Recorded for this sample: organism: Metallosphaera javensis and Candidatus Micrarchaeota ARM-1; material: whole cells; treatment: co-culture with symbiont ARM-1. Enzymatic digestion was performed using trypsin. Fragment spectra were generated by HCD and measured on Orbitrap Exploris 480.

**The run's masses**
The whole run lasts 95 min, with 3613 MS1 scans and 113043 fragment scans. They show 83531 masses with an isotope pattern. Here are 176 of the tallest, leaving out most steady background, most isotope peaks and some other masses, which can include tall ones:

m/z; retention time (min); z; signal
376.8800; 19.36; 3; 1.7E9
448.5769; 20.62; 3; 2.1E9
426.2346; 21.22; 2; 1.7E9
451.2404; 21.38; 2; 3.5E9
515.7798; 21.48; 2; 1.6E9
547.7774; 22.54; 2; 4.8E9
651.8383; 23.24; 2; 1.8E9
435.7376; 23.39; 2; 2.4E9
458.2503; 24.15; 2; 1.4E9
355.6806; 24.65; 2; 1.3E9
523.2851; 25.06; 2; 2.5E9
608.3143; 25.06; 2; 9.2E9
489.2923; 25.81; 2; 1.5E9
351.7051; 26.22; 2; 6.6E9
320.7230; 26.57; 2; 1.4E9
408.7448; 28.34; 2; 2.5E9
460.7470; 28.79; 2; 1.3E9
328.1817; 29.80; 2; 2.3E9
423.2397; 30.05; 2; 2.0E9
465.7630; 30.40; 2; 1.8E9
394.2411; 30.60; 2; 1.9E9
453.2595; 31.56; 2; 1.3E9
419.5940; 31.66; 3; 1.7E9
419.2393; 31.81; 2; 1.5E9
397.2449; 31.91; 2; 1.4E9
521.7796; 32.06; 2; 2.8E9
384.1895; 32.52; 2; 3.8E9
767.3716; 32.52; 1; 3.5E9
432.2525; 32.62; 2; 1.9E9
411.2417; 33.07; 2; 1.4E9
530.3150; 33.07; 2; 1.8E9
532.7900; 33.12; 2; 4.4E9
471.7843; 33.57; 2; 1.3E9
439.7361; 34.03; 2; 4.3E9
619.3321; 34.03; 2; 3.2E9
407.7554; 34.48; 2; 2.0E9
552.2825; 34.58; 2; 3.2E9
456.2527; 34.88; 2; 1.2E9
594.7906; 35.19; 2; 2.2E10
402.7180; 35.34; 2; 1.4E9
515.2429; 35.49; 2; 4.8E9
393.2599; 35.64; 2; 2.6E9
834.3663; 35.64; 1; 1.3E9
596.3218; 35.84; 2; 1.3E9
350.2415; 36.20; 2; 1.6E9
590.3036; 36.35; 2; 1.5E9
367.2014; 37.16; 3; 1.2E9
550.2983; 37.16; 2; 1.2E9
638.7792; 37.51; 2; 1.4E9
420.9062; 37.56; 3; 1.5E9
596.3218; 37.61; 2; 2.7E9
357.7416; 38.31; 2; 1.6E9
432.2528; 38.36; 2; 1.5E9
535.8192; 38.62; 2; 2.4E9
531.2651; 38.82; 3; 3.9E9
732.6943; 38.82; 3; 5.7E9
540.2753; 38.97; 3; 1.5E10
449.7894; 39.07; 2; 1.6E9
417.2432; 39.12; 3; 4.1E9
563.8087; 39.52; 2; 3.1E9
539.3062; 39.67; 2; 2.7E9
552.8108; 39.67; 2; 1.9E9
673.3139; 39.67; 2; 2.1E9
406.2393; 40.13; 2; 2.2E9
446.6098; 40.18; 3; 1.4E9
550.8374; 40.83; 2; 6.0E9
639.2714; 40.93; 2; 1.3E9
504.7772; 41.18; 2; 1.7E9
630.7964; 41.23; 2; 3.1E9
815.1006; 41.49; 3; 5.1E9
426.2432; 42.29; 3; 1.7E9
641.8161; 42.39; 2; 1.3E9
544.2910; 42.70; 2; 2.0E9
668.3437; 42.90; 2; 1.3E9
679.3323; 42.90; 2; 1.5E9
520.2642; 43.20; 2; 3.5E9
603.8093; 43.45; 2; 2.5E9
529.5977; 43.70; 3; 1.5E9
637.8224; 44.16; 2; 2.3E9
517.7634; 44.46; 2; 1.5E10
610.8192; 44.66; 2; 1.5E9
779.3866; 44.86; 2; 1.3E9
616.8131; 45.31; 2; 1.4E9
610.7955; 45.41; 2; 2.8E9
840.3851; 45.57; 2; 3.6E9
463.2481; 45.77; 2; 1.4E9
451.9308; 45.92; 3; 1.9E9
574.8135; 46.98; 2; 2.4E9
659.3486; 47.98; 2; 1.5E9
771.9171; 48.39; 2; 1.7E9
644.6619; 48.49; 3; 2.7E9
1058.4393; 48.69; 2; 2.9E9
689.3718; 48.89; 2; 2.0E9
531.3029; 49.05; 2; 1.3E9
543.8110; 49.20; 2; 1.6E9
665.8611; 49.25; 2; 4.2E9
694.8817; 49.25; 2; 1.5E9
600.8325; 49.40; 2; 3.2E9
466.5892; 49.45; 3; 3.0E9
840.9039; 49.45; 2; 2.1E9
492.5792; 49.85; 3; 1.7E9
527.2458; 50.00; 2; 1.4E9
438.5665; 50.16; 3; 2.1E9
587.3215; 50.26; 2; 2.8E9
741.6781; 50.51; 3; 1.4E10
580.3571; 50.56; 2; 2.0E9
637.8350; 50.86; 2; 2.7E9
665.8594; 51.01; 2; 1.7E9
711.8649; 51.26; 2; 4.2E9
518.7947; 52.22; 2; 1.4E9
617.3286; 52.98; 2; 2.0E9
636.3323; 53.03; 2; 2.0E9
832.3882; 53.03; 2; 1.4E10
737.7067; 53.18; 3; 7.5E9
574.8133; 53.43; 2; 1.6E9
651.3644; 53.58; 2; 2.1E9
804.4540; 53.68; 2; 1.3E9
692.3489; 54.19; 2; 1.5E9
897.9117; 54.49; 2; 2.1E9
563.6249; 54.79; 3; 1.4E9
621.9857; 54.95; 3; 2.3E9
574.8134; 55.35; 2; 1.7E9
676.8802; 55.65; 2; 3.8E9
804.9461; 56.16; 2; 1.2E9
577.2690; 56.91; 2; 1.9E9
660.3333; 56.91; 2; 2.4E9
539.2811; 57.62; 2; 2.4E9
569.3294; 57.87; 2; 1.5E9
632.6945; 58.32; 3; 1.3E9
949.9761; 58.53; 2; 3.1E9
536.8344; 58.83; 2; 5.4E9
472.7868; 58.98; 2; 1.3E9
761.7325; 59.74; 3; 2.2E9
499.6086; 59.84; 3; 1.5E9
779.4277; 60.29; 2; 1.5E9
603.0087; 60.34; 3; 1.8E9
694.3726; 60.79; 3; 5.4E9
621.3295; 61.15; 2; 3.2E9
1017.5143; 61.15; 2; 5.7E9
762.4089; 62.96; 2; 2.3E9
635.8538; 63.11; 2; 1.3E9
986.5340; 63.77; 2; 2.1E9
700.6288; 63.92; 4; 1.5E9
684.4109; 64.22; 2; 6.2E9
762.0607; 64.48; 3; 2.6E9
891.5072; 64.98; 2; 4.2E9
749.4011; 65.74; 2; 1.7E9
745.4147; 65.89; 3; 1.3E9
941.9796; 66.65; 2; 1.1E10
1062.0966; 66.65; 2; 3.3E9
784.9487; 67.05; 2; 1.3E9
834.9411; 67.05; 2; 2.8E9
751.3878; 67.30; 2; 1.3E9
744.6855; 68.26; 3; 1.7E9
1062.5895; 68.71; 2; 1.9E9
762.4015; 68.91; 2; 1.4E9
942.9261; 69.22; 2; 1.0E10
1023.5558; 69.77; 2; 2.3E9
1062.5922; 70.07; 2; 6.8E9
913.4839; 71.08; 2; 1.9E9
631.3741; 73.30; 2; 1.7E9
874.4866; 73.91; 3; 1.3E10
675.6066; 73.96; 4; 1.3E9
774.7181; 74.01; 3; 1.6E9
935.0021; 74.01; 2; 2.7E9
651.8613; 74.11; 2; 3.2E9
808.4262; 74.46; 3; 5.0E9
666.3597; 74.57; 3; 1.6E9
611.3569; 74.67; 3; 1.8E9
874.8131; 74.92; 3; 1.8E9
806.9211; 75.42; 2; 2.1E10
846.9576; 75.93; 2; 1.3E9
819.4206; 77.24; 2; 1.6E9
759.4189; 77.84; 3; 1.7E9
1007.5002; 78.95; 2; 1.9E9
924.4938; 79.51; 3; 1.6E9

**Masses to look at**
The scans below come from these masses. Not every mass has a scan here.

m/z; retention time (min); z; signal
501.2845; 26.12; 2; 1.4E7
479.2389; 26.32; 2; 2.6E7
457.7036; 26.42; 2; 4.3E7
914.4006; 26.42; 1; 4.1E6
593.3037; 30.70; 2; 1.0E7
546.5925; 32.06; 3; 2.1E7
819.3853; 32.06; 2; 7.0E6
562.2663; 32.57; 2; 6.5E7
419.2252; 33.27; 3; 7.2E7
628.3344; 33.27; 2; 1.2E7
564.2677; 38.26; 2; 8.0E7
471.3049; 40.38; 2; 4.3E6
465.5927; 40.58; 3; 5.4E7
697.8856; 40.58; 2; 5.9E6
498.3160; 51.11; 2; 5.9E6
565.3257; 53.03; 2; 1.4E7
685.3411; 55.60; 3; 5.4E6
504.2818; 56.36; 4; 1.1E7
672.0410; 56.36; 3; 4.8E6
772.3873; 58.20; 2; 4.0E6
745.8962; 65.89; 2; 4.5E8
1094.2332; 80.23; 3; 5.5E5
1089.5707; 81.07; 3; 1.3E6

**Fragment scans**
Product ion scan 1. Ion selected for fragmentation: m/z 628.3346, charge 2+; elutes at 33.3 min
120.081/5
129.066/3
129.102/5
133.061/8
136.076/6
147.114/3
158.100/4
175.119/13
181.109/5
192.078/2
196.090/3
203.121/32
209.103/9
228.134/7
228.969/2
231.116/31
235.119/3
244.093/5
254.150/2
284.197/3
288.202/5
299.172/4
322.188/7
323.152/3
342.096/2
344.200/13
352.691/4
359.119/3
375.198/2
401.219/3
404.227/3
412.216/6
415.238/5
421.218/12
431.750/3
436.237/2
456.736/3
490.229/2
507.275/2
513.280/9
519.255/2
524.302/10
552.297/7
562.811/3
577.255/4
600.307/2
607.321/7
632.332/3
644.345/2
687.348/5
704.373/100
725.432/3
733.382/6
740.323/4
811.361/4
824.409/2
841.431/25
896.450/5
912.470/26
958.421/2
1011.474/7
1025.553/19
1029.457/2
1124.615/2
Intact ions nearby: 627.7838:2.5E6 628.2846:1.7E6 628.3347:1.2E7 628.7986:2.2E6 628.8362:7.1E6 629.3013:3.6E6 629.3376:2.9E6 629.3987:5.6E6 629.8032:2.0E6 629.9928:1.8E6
Explained peaks:
120.08: imm F
175.12: y1
181.11: int(AH-CO)
203.12: a2
209.10: int(AH)
231.12: b2
235.12: int(HP)
254.15: int(PGV)
284.20: int(VIA)
322.19: int(IAH)
344.20: b3
352.69: y6^2+
401.22: int(PGVF)
412.22: y7-H2O^2+
415.24: b4
421.22: y7^2+
456.74: y8^2+
513.28: y9^2+
524.30: a5
552.30: b5
562.81: y10^2+
607.32: y5
687.35: y6-NH3
704.37: y6
824.41: y7-NH3
841.43: y7
912.47: y8
1025.55: y9
1124.62: y10
Best match: MVIAHPGVFER (high)

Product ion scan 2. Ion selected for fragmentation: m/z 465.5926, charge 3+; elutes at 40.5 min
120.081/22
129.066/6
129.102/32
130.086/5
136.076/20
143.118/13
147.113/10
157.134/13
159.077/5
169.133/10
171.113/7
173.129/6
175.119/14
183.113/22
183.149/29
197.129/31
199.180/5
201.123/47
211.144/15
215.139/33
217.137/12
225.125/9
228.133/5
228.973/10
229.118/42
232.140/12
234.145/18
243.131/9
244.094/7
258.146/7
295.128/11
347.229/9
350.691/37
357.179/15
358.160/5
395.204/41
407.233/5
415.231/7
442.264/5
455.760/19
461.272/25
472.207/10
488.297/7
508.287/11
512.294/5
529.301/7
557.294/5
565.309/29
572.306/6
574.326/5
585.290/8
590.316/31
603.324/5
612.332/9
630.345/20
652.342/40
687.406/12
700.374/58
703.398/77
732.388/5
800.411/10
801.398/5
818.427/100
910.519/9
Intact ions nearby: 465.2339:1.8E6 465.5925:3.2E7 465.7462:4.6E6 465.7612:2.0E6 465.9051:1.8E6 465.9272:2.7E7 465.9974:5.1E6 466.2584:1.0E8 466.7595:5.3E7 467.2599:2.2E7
Explained peaks:
175.12: y1
215.14: a2
225.13: b2-H2O
232.14: y2
243.13: b2
350.69: y6^2+
407.23: y7^2+
455.76: y8^2+
488.30: y4
603.32: y5
700.37: y6
910.52: y8
Best match: EIEIPLPDKQGR (high)

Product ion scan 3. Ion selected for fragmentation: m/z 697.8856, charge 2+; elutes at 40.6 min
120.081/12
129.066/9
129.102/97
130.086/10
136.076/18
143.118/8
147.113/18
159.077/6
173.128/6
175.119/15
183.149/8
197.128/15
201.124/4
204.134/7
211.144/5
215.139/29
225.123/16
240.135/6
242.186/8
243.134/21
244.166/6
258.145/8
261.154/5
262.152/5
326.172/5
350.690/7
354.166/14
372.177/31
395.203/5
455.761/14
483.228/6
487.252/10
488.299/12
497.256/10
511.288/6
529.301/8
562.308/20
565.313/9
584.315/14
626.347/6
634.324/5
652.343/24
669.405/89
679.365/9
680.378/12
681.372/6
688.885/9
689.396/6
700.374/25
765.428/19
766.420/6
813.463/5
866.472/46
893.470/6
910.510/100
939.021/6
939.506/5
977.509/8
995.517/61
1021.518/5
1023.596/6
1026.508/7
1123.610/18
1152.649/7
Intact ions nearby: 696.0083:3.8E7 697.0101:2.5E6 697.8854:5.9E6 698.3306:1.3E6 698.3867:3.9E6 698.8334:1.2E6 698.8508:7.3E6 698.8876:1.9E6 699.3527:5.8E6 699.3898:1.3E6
The same neutral mass as scan 2, at another charge and at about the same time. The peaks in common include that scan's b2, y1, y4, y6, y6^2+, y8 and y8^2+.
Explained peaks:
175.12: y1
215.14: a2
225.12: b2-H2O
243.13: b2
326.17: int(LPD)
350.69: y6^2+
354.17: b3-H2O
372.18: b3
455.76: y8^2+
488.30: y4
688.89: precursor-H2O^2+
700.37: y6
813.46: y7
910.51: y8
1023.60: y9
1152.65: y10
Best match: EIEIPLPDKQGR (high)

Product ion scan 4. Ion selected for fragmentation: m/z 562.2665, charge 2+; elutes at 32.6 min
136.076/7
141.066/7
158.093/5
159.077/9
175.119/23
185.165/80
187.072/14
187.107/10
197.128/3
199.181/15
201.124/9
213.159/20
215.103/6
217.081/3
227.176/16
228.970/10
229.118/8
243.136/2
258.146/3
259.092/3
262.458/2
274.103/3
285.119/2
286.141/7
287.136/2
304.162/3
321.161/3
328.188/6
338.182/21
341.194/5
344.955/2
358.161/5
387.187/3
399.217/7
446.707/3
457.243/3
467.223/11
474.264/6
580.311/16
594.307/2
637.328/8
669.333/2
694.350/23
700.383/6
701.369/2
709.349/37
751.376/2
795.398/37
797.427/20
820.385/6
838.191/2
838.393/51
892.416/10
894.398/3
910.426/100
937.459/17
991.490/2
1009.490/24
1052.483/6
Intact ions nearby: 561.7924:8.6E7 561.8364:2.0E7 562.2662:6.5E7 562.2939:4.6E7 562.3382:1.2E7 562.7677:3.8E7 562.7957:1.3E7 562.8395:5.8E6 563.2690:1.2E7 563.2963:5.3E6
Explained peaks:
136.08: imm Y
158.09: y1-NH3
159.08: a2
175.12: y1
187.07: b2
258.15: a3
286.14: b3
321.16: y2-NH3
338.18: y2
358.16: int(VEE)
467.22: y3
580.31: y4
709.35: y5
820.39: y6-H2O
838.39: y6
937.46: y7
1052.48: y8
Best match: ADVEEIEYR (high)

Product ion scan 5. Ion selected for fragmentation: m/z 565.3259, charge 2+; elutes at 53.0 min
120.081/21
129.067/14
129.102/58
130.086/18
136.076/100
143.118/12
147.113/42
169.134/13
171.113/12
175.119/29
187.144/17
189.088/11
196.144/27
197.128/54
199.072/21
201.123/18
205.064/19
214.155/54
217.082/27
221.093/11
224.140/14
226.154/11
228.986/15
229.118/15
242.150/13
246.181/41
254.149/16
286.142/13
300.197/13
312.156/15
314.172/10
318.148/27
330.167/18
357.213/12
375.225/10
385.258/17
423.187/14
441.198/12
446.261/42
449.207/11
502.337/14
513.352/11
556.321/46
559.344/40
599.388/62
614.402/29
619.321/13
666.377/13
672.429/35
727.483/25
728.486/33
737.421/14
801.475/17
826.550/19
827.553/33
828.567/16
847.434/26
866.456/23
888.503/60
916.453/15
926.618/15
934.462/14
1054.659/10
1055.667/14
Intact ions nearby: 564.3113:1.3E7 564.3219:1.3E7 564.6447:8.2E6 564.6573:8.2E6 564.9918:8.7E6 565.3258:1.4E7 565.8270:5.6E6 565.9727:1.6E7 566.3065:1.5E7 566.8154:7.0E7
Explained peaks:
129.10: y1-H2O
130.09: y1-NH3
147.11: y1
214.16: a2
224.14: b2-H2O
242.15: b2
246.18: y2
312.16: b3-NH3
314.17: int(LAE)
330.17: int(LSE)
357.21: y3-H2O
375.23: y3
441.20: b4-NH3
446.26: y4
556.32: precursor-H2O^2+
559.34: y5
666.38: b6-H2O
672.43: y6
737.42: b7-H2O
801.48: y7
866.46: b8-H2O
888.50: y8
Best match: QLSELLAEVK (high)
Probable second peptide in the scan: M[Oxidation]GIYGVEVVITKPLR (3+), giving y1 175.12, b2 205.06, b3 318.15, y3 385.26, y4 513.35, y5 614.40, y6 727.48, y7 826.55, y9 1054.66

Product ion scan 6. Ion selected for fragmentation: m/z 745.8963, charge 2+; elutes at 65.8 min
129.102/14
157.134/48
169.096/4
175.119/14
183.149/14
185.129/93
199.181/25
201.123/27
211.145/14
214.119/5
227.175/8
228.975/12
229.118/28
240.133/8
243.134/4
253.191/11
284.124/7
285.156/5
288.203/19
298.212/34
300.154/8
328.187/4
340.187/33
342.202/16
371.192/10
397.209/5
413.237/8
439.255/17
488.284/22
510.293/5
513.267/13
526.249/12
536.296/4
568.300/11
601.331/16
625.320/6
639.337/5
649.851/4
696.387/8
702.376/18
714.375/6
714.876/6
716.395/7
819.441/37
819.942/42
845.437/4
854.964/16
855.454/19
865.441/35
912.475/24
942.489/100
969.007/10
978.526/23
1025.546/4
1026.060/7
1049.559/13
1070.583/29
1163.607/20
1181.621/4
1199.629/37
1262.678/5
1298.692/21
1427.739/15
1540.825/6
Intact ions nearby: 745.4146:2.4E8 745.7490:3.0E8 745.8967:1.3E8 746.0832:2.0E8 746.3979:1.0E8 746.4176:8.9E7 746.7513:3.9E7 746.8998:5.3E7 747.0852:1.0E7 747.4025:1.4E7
Explained peaks:
175.12: y1
201.12: a2
229.12: b2
328.19: b3
513.27: b5
601.33: y5
702.38: y6
865.44: y7
978.53: y8
1049.56: y9
1163.61: y10
1262.68: y11
Best match: DIVNALYTPLSER (high)
Probable second peptide in the scan: IALIDAPLEVEKPELDAEIR (3+), giving b2 185.13, y2 288.20, b3 298.21, y4 488.28, y6 716.40, y7 845.44, y8 942.49, y9 1070.58, y10 1199.63, y11 1298.69, y12 1427.74, y13 1540.83

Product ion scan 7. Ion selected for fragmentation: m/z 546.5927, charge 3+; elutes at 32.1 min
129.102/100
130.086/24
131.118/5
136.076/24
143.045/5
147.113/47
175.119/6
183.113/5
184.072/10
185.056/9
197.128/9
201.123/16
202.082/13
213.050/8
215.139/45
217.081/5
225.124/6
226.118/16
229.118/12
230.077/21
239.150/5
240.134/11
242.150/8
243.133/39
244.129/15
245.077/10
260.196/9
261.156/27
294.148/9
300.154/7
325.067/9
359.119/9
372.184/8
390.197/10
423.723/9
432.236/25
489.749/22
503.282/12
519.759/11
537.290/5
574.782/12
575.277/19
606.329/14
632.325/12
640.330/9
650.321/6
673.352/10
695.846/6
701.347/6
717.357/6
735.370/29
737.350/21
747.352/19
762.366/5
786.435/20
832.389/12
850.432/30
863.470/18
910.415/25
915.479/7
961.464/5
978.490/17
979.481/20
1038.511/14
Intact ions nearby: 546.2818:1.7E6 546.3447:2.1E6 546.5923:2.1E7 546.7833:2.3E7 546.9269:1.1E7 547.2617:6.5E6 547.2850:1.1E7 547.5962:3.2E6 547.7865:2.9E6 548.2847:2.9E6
Explained peaks:
129.10: y1-H2O
130.09: y1-NH3
136.08: imm Y
147.11: y1
202.08: a2
213.05: b2-NH3
230.08: b2
244.13: y2-NH3
261.16: y2
359.12: b3
372.18: y3-H2O
390.20: y3
503.28: y4
519.76: y8^2+
574.78: y9-H2O^2+
575.28: y9-NH3^2+
632.33: y5
640.33: y10^2+
695.85: y11-H2O^2+
747.35: y6
762.37: y12^2+
910.42: y7
1038.51: y8
Best match: NN[Deamidated]ELQKYDELENK (fairly high); N[Deamidated]NELQKYDELENK (very low)

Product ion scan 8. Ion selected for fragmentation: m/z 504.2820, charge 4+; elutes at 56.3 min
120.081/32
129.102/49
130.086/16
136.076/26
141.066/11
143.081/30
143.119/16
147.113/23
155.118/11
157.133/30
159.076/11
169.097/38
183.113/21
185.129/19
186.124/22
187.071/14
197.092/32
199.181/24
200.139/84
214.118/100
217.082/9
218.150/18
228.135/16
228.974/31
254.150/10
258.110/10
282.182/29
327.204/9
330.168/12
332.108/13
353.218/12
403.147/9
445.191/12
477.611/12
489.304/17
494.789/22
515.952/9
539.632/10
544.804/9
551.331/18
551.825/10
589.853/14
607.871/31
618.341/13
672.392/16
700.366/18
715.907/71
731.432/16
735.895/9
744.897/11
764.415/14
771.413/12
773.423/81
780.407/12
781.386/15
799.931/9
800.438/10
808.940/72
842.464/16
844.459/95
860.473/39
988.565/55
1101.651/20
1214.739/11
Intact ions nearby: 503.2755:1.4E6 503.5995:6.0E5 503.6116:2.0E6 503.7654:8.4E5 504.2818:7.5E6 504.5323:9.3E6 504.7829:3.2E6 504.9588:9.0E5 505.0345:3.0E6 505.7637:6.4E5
Explained peaks:
129.10: y1-H2O
130.09: y1-NH3
143.08: int(AA)
147.11: y1
157.13: int(IA-CO)
159.08: int(AD-CO)
185.13: int(IA)
186.12: a2
187.07: int(AD)
197.09: b2-NH3
200.14: y2-H2O
214.12: b2
217.08: int(SE)
218.15: y2
228.14: int(NI)
258.11: int(AAD)
327.20: b3
330.17: y3-NH3
332.11: int(DSE)
403.15: int(ADSE)
445.19: int(DSEL)
477.61: y12^3+
489.30: y4
494.79: y8^2+
515.95: y13^3+
539.63: y14^3+
551.33: y9^2+
607.87: y10^2+
618.34: y5
672.39: y11^2+
715.91: y12^2+
731.43: y6
764.42: y13-H2O^2+
773.42: y13^2+
799.93: y14-H2O^2+
800.44: y14-NH3^2+
808.94: y14^2+
842.46: y7-H2O
844.46: y15^2+
860.47: y7
988.57: y8
1101.65: y9
1214.74: y10
Best match: VNIAADSELIKEIEK[Methyl]EAK (medium); VNIAADSELIKEIEKE[Methyl]AK (very low)

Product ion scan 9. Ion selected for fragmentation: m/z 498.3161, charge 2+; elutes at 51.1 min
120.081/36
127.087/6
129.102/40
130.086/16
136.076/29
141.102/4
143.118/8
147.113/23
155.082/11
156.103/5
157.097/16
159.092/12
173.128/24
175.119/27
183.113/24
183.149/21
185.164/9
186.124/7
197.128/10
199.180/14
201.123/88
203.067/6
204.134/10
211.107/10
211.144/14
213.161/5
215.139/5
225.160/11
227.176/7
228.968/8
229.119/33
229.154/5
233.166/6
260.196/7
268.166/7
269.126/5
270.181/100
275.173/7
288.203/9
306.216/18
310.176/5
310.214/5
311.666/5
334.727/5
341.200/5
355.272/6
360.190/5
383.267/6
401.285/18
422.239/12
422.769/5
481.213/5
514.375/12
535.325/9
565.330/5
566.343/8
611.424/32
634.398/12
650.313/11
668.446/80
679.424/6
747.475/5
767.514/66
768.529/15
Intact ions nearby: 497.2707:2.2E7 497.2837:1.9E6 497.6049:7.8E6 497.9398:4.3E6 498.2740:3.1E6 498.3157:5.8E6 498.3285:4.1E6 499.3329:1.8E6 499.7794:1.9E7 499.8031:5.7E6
Explained peaks:
175.12: y1
201.12: a2
211.11: b2-H2O
229.12: b2
268.17: int(GPI)
288.20: y2
306.22: y5^2+
310.18: b3-H2O
334.73: y6^2+
401.29: y3
514.38: y4
611.42: y5
668.45: y6
767.51: y7
Best match: EVVGPILIR (high)

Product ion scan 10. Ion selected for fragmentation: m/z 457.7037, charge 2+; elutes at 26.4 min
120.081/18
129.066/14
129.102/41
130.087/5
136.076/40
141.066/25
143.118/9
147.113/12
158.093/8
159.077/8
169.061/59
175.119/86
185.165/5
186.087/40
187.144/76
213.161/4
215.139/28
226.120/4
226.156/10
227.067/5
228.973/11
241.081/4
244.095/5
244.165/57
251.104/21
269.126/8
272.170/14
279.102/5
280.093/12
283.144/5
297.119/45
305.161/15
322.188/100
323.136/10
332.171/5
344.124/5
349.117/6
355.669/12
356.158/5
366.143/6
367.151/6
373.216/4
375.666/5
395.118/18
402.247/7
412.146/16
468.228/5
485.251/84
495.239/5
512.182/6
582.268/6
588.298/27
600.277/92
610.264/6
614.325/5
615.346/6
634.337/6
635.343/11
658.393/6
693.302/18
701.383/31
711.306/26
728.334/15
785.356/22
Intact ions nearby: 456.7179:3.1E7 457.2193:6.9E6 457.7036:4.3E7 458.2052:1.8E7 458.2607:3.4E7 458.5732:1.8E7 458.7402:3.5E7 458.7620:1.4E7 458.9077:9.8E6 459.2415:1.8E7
Explained peaks:
120.08: imm F
136.08: imm Y
158.09: y1-NH3
159.08: a2
169.06: b2-H2O
175.12: y1
186.09: int(GQ)
244.10: int(QD)
297.12: b3-H2O
305.16: y2-NH3
322.19: y2
355.67: y5-H2O^2+
356.16: y5-NH3^2+
412.15: b4-H2O
468.23: y3-NH3
485.25: y3
582.27: y4-H2O
600.28: y4
711.31: y5-NH3
728.33: y5
785.36: y6
Best match: EGQDYFR (high)

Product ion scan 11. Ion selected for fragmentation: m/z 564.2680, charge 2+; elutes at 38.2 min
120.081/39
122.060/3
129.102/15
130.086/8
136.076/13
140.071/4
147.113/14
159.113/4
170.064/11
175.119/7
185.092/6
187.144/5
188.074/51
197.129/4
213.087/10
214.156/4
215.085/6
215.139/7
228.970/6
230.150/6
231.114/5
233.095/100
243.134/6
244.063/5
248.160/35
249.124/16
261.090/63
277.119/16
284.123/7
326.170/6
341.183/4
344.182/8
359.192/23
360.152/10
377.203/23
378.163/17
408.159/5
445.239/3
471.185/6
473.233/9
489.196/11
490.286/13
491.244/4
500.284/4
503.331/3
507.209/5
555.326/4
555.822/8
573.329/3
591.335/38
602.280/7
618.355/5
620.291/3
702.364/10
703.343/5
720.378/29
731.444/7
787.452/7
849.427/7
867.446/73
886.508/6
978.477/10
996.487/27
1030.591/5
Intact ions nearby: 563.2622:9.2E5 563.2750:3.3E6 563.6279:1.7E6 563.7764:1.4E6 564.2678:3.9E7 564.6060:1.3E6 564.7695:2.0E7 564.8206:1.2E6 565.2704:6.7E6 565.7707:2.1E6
Explained peaks:
120.08: imm F
129.10: y1-H2O
130.09: y1-NH3
147.11: y1
187.14: int(TI-CO)
197.13: int(TI-H2O)
215.14: int(TI)
230.15: y2-H2O
233.10: a2
243.13: int(IE)
248.16: y2
249.12: int(EF-CO)
261.09: b2
277.12: int(EF)
326.17: int(ETI-H2O)
344.18: int(ETI)
359.19: y3-H2O
377.20: y3
378.16: int(FET)
408.16: b3
490.29: y4
507.21: int(EFET)
573.33: y5-H2O
591.34: y5
702.36: y6-H2O
720.38: y6
849.43: y7-H2O
867.45: y7
978.48: y8-H2O
996.49: y8
Best match: MEFETIETK (high)

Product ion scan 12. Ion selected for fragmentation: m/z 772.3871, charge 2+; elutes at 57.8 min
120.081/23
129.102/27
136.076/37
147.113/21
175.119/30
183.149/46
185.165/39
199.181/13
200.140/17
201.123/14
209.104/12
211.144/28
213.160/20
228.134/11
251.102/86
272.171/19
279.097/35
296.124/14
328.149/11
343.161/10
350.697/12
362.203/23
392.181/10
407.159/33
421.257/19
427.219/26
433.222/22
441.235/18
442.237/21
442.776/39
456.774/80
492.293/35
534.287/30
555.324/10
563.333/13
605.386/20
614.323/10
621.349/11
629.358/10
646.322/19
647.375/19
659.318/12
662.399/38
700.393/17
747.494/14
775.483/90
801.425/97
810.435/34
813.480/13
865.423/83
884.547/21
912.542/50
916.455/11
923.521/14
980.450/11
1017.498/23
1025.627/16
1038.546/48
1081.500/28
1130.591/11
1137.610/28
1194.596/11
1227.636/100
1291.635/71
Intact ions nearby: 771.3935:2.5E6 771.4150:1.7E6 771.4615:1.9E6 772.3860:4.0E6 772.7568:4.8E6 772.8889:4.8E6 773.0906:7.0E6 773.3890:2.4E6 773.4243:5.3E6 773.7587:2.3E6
Explained peaks:
129.10: y1-H2O
136.08: imm Y
147.11: y1
251.10: a2
279.10: b2
343.16: int(QVD)
362.20: y3
392.18: int(DIY)
407.16: b3
534.29: y5
629.36: y6-H2O
647.38: y6
810.44: y7
923.52: y8
1038.55: y9
1137.61: y10
Best match: DYQVDIYLTASQK (high)

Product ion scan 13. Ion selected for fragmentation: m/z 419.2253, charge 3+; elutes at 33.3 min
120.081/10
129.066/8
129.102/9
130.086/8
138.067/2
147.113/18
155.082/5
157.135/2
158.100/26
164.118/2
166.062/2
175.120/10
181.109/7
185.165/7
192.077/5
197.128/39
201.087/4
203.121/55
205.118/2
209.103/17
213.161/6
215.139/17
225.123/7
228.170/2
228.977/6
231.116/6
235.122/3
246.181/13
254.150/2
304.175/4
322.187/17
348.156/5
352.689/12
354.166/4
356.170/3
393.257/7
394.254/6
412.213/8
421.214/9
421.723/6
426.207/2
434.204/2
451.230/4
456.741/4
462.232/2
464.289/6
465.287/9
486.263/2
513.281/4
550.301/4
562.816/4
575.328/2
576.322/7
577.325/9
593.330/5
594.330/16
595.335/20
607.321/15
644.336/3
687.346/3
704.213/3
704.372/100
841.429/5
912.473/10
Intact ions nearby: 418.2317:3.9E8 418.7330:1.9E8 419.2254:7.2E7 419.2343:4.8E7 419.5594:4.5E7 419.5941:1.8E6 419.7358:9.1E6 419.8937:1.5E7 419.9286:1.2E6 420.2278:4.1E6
Same neutral mass as scan 1, in a different charge state and at about the same time. Shared peaks include scan 1's y6, y6^2+, y7, y7^2+, y8, y8^2+, y9^2+ and y10^2+.
Explained peaks:
120.08: imm F
155.08: int(PG)
175.12: y1
181.11: int(AH-CO)
185.17: int(VI-CO)
203.12: a2
209.10: int(AH)
213.16: int(VI)
231.12: b2
235.12: int(HP)
254.15: int(PGV)
322.19: int(IAH)
352.69: y6^2+
412.21: y7-H2O^2+
421.21: y7^2+
434.20: y3-NH3
451.23: y3
456.74: y8^2+
513.28: y9^2+
550.30: y4
562.82: y10^2+
607.32: y5
687.35: y6-NH3
704.37: y6
841.43: y7
912.47: y8
Best match: MVIAHPGVFER (high)

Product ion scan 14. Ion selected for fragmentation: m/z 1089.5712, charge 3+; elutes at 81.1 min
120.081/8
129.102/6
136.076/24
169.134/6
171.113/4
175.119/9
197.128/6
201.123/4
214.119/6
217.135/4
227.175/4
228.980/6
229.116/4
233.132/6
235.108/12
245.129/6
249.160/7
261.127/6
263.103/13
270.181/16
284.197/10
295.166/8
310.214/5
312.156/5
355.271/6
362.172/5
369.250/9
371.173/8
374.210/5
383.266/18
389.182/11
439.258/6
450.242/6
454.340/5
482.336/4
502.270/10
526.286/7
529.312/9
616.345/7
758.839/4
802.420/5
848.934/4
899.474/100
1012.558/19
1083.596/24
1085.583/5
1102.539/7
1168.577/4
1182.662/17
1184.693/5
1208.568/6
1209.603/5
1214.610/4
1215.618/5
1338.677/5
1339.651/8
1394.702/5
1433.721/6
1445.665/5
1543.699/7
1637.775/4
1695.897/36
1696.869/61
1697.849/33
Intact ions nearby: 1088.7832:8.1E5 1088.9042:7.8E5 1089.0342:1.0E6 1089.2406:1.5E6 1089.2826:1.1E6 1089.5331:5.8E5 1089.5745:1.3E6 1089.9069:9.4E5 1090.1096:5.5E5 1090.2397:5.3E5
Explained peaks:
120.08: imm F
136.08: imm Y
175.12: y1
284.20: int(LVA)
310.21: int(PVL)
371.17: int(PWS)
389.18: b4-H2O
439.26: int(PVLE)
450.24: y8^2+
502.27: b5-H2O
526.29: int(PVLES)
529.31: y5
616.35: y6
802.42: y7
899.47: y8
1012.56: y9
1083.60: y10
1182.66: y11
Best match: GFTTIYESDMVLSPVLESLVALPWSPSVAR with an M+2 precursor (fairly high)

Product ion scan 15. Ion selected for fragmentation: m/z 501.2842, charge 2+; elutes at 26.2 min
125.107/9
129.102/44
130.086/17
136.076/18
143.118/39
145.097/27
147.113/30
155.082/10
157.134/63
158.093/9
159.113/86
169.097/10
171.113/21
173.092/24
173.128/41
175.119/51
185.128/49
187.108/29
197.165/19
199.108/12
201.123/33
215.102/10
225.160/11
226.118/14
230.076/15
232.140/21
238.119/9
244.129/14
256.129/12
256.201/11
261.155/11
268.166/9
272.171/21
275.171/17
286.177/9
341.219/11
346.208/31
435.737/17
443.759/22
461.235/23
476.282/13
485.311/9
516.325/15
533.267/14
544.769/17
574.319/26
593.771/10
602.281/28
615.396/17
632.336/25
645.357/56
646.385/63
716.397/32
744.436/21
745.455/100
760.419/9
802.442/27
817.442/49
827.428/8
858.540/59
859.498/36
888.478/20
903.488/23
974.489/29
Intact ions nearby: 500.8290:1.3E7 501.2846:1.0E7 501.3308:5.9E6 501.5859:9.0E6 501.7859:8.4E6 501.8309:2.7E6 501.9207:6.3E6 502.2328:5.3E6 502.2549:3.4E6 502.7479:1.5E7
Explained peaks:
129.10: y1-H2O
130.09: y1-NH3
147.11: y1
157.13: a2
185.13: b2
201.12: y2-NH3
226.12: int(ATA-H2O)
244.13: int(ATA)
268.17: b3-H2O
275.17: y3
286.18: b3
346.21: y4
435.74: y10-H2O^2+
461.24: y5
574.32: y6
645.36: y7
716.40: y8
817.44: y9
888.48: y10
Best match: LATAAIDAGAK (high)

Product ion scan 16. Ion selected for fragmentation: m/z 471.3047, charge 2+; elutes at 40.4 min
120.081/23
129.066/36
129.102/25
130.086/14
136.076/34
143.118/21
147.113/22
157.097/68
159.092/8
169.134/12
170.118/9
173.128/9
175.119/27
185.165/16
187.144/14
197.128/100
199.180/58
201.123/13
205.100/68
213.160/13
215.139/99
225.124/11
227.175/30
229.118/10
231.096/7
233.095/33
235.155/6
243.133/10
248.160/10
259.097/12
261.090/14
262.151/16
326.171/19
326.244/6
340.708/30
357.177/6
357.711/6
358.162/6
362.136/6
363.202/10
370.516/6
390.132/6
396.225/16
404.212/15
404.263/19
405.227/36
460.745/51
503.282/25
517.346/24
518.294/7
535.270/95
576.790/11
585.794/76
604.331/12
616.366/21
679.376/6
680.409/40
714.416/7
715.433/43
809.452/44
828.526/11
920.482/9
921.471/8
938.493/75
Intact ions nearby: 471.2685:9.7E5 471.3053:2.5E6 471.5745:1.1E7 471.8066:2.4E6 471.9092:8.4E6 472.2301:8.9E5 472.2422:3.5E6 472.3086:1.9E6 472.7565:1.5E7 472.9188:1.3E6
Explained peaks:
129.10: y1-H2O
130.09: y1-NH3
147.11: y1
199.18: a2
227.18: b2
326.24: b3
404.21: y4
503.28: y5
616.37: y6
715.43: y7
828.53: y8
Best match: ILVIVGAEK (high)

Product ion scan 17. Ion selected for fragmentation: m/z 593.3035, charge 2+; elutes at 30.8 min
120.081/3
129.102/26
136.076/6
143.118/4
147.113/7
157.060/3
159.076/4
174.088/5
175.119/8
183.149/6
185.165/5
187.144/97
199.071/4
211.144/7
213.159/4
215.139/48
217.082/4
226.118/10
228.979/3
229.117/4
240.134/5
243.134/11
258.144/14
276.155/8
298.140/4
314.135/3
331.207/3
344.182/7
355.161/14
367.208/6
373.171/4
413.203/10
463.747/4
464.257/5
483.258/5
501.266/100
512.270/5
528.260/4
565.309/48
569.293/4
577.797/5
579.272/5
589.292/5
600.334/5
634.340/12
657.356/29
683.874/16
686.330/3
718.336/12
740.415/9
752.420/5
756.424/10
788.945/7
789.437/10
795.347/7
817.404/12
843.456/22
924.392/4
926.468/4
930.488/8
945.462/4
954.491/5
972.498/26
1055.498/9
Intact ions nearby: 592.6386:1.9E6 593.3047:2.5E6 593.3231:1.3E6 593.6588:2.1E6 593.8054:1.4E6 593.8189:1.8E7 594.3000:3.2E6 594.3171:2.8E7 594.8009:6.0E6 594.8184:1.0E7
Explained peaks:
215.14: a2
229.12: y2-NH3
243.13: b2
344.18: a3
589.29: y5
686.33: y6
1055.50: y9-NH3
Best match: IEEKPVDENI (fairly high)
Probable second peptide in the scan: TLESVGVPQEK (2+), giving y1 147.11, y2 276.16, y4 501.27, y5 600.33, y6 657.36, y7 756.42, y8 843.46, y9 972.50

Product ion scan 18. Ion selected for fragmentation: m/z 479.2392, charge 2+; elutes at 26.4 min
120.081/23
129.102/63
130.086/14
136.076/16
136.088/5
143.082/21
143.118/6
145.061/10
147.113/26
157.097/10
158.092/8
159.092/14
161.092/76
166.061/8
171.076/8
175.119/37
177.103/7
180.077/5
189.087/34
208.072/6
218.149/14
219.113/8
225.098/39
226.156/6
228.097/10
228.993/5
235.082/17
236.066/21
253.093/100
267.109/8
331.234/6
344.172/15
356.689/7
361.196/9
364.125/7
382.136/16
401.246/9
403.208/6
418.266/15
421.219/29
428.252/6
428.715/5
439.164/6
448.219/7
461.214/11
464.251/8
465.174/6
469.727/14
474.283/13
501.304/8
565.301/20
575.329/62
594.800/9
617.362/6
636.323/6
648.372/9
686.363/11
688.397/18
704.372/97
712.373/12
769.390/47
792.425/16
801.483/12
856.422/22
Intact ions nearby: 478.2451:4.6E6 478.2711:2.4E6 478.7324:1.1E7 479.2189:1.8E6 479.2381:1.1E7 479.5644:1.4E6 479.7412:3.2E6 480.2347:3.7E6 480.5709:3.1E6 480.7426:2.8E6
Explained peaks:
158.09: y1-NH3
159.09: imm W
175.12: y1
225.10: a2
235.08: b2-H2O
253.09: b2
267.11: int(HE)
344.17: y2-NH3
361.20: y2
364.13: b3-H2O
382.14: b3
421.22: y6^2+
465.17: b4-H2O
469.73: precursor-H2O^2+
474.28: y3
575.33: y4
686.36: y5-H2O
704.37: y5
Best match: DHETLWR with an M+1 precursor (fairly high)

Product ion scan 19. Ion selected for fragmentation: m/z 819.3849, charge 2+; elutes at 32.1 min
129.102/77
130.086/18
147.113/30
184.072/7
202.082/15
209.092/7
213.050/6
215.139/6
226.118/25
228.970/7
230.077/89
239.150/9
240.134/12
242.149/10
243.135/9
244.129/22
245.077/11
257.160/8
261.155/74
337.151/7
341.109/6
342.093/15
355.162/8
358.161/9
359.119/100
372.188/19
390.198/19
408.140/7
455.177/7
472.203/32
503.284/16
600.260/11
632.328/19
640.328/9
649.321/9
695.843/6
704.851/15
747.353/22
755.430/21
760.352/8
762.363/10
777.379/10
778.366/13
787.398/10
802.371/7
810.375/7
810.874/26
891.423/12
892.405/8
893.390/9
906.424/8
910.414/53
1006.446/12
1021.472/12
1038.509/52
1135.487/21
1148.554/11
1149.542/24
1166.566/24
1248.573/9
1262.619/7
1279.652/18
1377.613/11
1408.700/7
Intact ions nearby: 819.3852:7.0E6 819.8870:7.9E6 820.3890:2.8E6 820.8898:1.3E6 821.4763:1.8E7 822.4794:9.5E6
Same neutral mass as scan 7, in a different charge state and at about the same time. The peaks in common include scan 7's y3, y4, y5, y6, y7, y8, y10^2+ and y12^2+.
Explained peaks:
129.10: y1-H2O
130.09: y1-NH3
147.11: y1
202.08: a2
213.05: b2-NH3
215.14: int(EL-CO)
230.08: b2
242.15: int(LQ)
243.14: int(EL)
244.13: y2-NH3
245.08: int(N[Deamidated]E)
257.16: int(QK)
261.16: y2
341.11: b3-H2O
342.09: b3-NH3
358.16: int(N[Deamidated]EL)
359.12: b3
372.19: y3-H2O
390.20: y3
408.14: int(YDE)
455.18: b4-NH3
472.20: b4
503.28: y4
600.26: b5
632.33: y5
640.33: y10^2+
695.84: y11-H2O^2+
704.85: y11^2+
747.35: y6
762.36: y12^2+
810.38: precursor-H2O^2+
810.87: precursor-NH3^2+
891.42: b7
892.41: y7-H2O
893.39: y7-NH3
910.41: y7
1006.45: b8
1038.51: y8
1135.49: b9
1148.55: y9-H2O
1149.54: y9-NH3
1166.57: y9
1248.57: b10
1262.62: y10-NH3
1279.65: y10
1377.61: b11
1408.70: y11
Best match: NN[Deamidated]ELQKYDELENK (fairly high); N[Deamidated]NELQKYDELENK (very low)

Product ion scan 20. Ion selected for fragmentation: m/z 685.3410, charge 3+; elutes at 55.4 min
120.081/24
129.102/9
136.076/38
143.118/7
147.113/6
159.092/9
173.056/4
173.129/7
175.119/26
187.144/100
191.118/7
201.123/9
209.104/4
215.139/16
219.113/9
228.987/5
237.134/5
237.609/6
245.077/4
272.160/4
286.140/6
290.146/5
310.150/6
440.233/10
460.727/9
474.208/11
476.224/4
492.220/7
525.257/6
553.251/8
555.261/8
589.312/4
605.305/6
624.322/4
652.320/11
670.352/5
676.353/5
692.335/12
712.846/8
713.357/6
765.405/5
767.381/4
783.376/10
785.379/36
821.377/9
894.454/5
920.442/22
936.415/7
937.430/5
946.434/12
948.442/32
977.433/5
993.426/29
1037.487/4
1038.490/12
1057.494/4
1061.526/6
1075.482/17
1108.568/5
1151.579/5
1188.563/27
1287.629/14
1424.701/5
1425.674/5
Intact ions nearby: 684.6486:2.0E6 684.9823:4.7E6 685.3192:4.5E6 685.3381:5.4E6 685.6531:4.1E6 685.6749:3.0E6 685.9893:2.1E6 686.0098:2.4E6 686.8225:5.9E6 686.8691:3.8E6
Explained peaks:
136.08: imm Y
159.09: imm W
175.12: y1
187.14: a2
209.10: int(AH)
215.14: b2
237.13: int(HV)
245.08: int(ED)
272.16: b3
310.15: int(TAH)
440.23: y3
555.26: y4
712.85: y11^2+
767.38: b7
783.38: y6
920.44: y15^2+
946.43: y7
1075.48: y8
1108.57: b10
1188.56: y9
1287.63: y10
1424.70: y11
Best match: TLGWTAHVIEYVEDQHR (high)

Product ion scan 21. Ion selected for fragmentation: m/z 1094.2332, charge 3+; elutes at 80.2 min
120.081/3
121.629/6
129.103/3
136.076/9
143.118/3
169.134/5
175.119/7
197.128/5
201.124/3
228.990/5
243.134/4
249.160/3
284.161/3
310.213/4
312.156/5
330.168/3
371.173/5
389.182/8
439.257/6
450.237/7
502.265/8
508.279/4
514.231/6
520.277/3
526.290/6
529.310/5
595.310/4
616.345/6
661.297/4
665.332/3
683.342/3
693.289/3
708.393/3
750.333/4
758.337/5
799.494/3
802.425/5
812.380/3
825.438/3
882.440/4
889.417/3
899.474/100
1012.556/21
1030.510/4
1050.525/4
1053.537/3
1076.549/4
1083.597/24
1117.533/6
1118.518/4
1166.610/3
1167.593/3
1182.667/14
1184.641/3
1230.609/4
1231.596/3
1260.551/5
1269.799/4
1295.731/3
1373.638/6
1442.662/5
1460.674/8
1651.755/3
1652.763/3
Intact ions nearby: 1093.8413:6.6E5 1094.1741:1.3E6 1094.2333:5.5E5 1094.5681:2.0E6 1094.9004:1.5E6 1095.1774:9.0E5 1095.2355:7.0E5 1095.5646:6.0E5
Explained peaks:
120.08: imm F
136.08: imm Y
169.13: int(PV-CO)
175.12: y1
197.13: int(PV)
201.12: int(LS)
243.13: int(LE)
284.16: int(SPV)
310.21: int(PVL)
312.16: int(LES-H2O)
330.17: int(LES)
371.17: int(PWS)
389.18: b4-H2O
439.26: int(PVLE)
450.24: y8^2+
502.27: b5-H2O
520.28: b5
526.29: int(PVLES)
529.31: y5
616.35: y6
665.33: b6-H2O
683.34: b6
802.43: y7
812.38: b7
882.44: y8-NH3
899.47: y8
1012.56: y9
1083.60: y10
1182.67: y11
1260.55: b11
1295.73: y12
1373.64: b12
1442.66: b13-H2O
1460.67: b13
Best match: GFTTIYESDM[Oxidation]VLSPVLESLVALPWSPSVAR (high)

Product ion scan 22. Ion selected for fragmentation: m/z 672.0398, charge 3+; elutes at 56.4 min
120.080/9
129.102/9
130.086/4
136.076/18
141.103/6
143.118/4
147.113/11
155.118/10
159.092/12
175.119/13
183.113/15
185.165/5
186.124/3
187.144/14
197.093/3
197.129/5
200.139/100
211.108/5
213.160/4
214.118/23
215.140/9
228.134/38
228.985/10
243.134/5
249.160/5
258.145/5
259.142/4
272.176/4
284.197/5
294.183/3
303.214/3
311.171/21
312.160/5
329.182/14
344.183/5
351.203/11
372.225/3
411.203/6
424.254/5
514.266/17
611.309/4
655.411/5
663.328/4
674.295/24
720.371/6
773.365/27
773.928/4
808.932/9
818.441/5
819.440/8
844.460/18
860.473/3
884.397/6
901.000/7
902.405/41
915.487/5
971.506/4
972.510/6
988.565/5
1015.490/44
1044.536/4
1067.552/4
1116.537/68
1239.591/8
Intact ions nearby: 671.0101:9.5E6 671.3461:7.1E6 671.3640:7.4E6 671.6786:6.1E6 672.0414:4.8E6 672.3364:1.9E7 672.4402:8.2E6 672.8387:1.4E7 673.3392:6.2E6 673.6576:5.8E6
Explained peaks:
129.10: y1-H2O
130.09: y1-NH3
147.11: y1
186.12: a2
197.09: b2-NH3
200.14: y2-H2O
214.12: b2
329.18: y3-H2O
844.46: y15^2+
860.47: y7
901.00: y16^2+
988.57: y8
Best match: VNIAADSELIKEIEK[Methyl]EAK (very low); VNIAADSELIKE[Methyl]IEKEAK (very low); VNIAADSELIKEIE[Methyl]KEAK (very low)

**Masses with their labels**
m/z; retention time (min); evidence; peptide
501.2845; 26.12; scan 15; LATAAIDAGAK
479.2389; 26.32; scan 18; DHETLWR with an M+1 precursor
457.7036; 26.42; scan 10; EGQDYFR
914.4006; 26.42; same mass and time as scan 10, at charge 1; EGQDYFR
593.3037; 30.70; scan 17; IEEKPVDENI
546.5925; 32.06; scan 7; NN[Deamidated]ELQKYDELENK (site uncertain)
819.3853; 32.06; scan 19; NN[Deamidated]ELQKYDELENK (site uncertain)
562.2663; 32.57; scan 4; ADVEEIEYR
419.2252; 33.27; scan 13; MVIAHPGVFER
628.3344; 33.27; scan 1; MVIAHPGVFER
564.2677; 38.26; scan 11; MEFETIETK
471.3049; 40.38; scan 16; ILVIVGAEK
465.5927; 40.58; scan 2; EIEIPLPDKQGR
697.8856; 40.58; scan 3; EIEIPLPDKQGR
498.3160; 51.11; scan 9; EVVGPILIR
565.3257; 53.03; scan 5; QLSELLAEVK
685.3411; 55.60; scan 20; TLGWTAHVIEYVEDQHR
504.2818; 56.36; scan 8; VNIAADSELIKEIEK[Methyl]EAK (site uncertain)
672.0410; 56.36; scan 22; VNIAADSELIKEIEK[Methyl]EAK (only a guess)
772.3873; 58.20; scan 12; DYQVDIYLTASQK
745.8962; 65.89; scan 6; DIVNALYTPLSER
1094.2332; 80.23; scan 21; GFTTIYESDM[Oxidation]VLSPVLESLVALPWSPSVAR
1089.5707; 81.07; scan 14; GFTTIYESDMVLSPVLESLVALPWSPSVAR with an M+2 precursor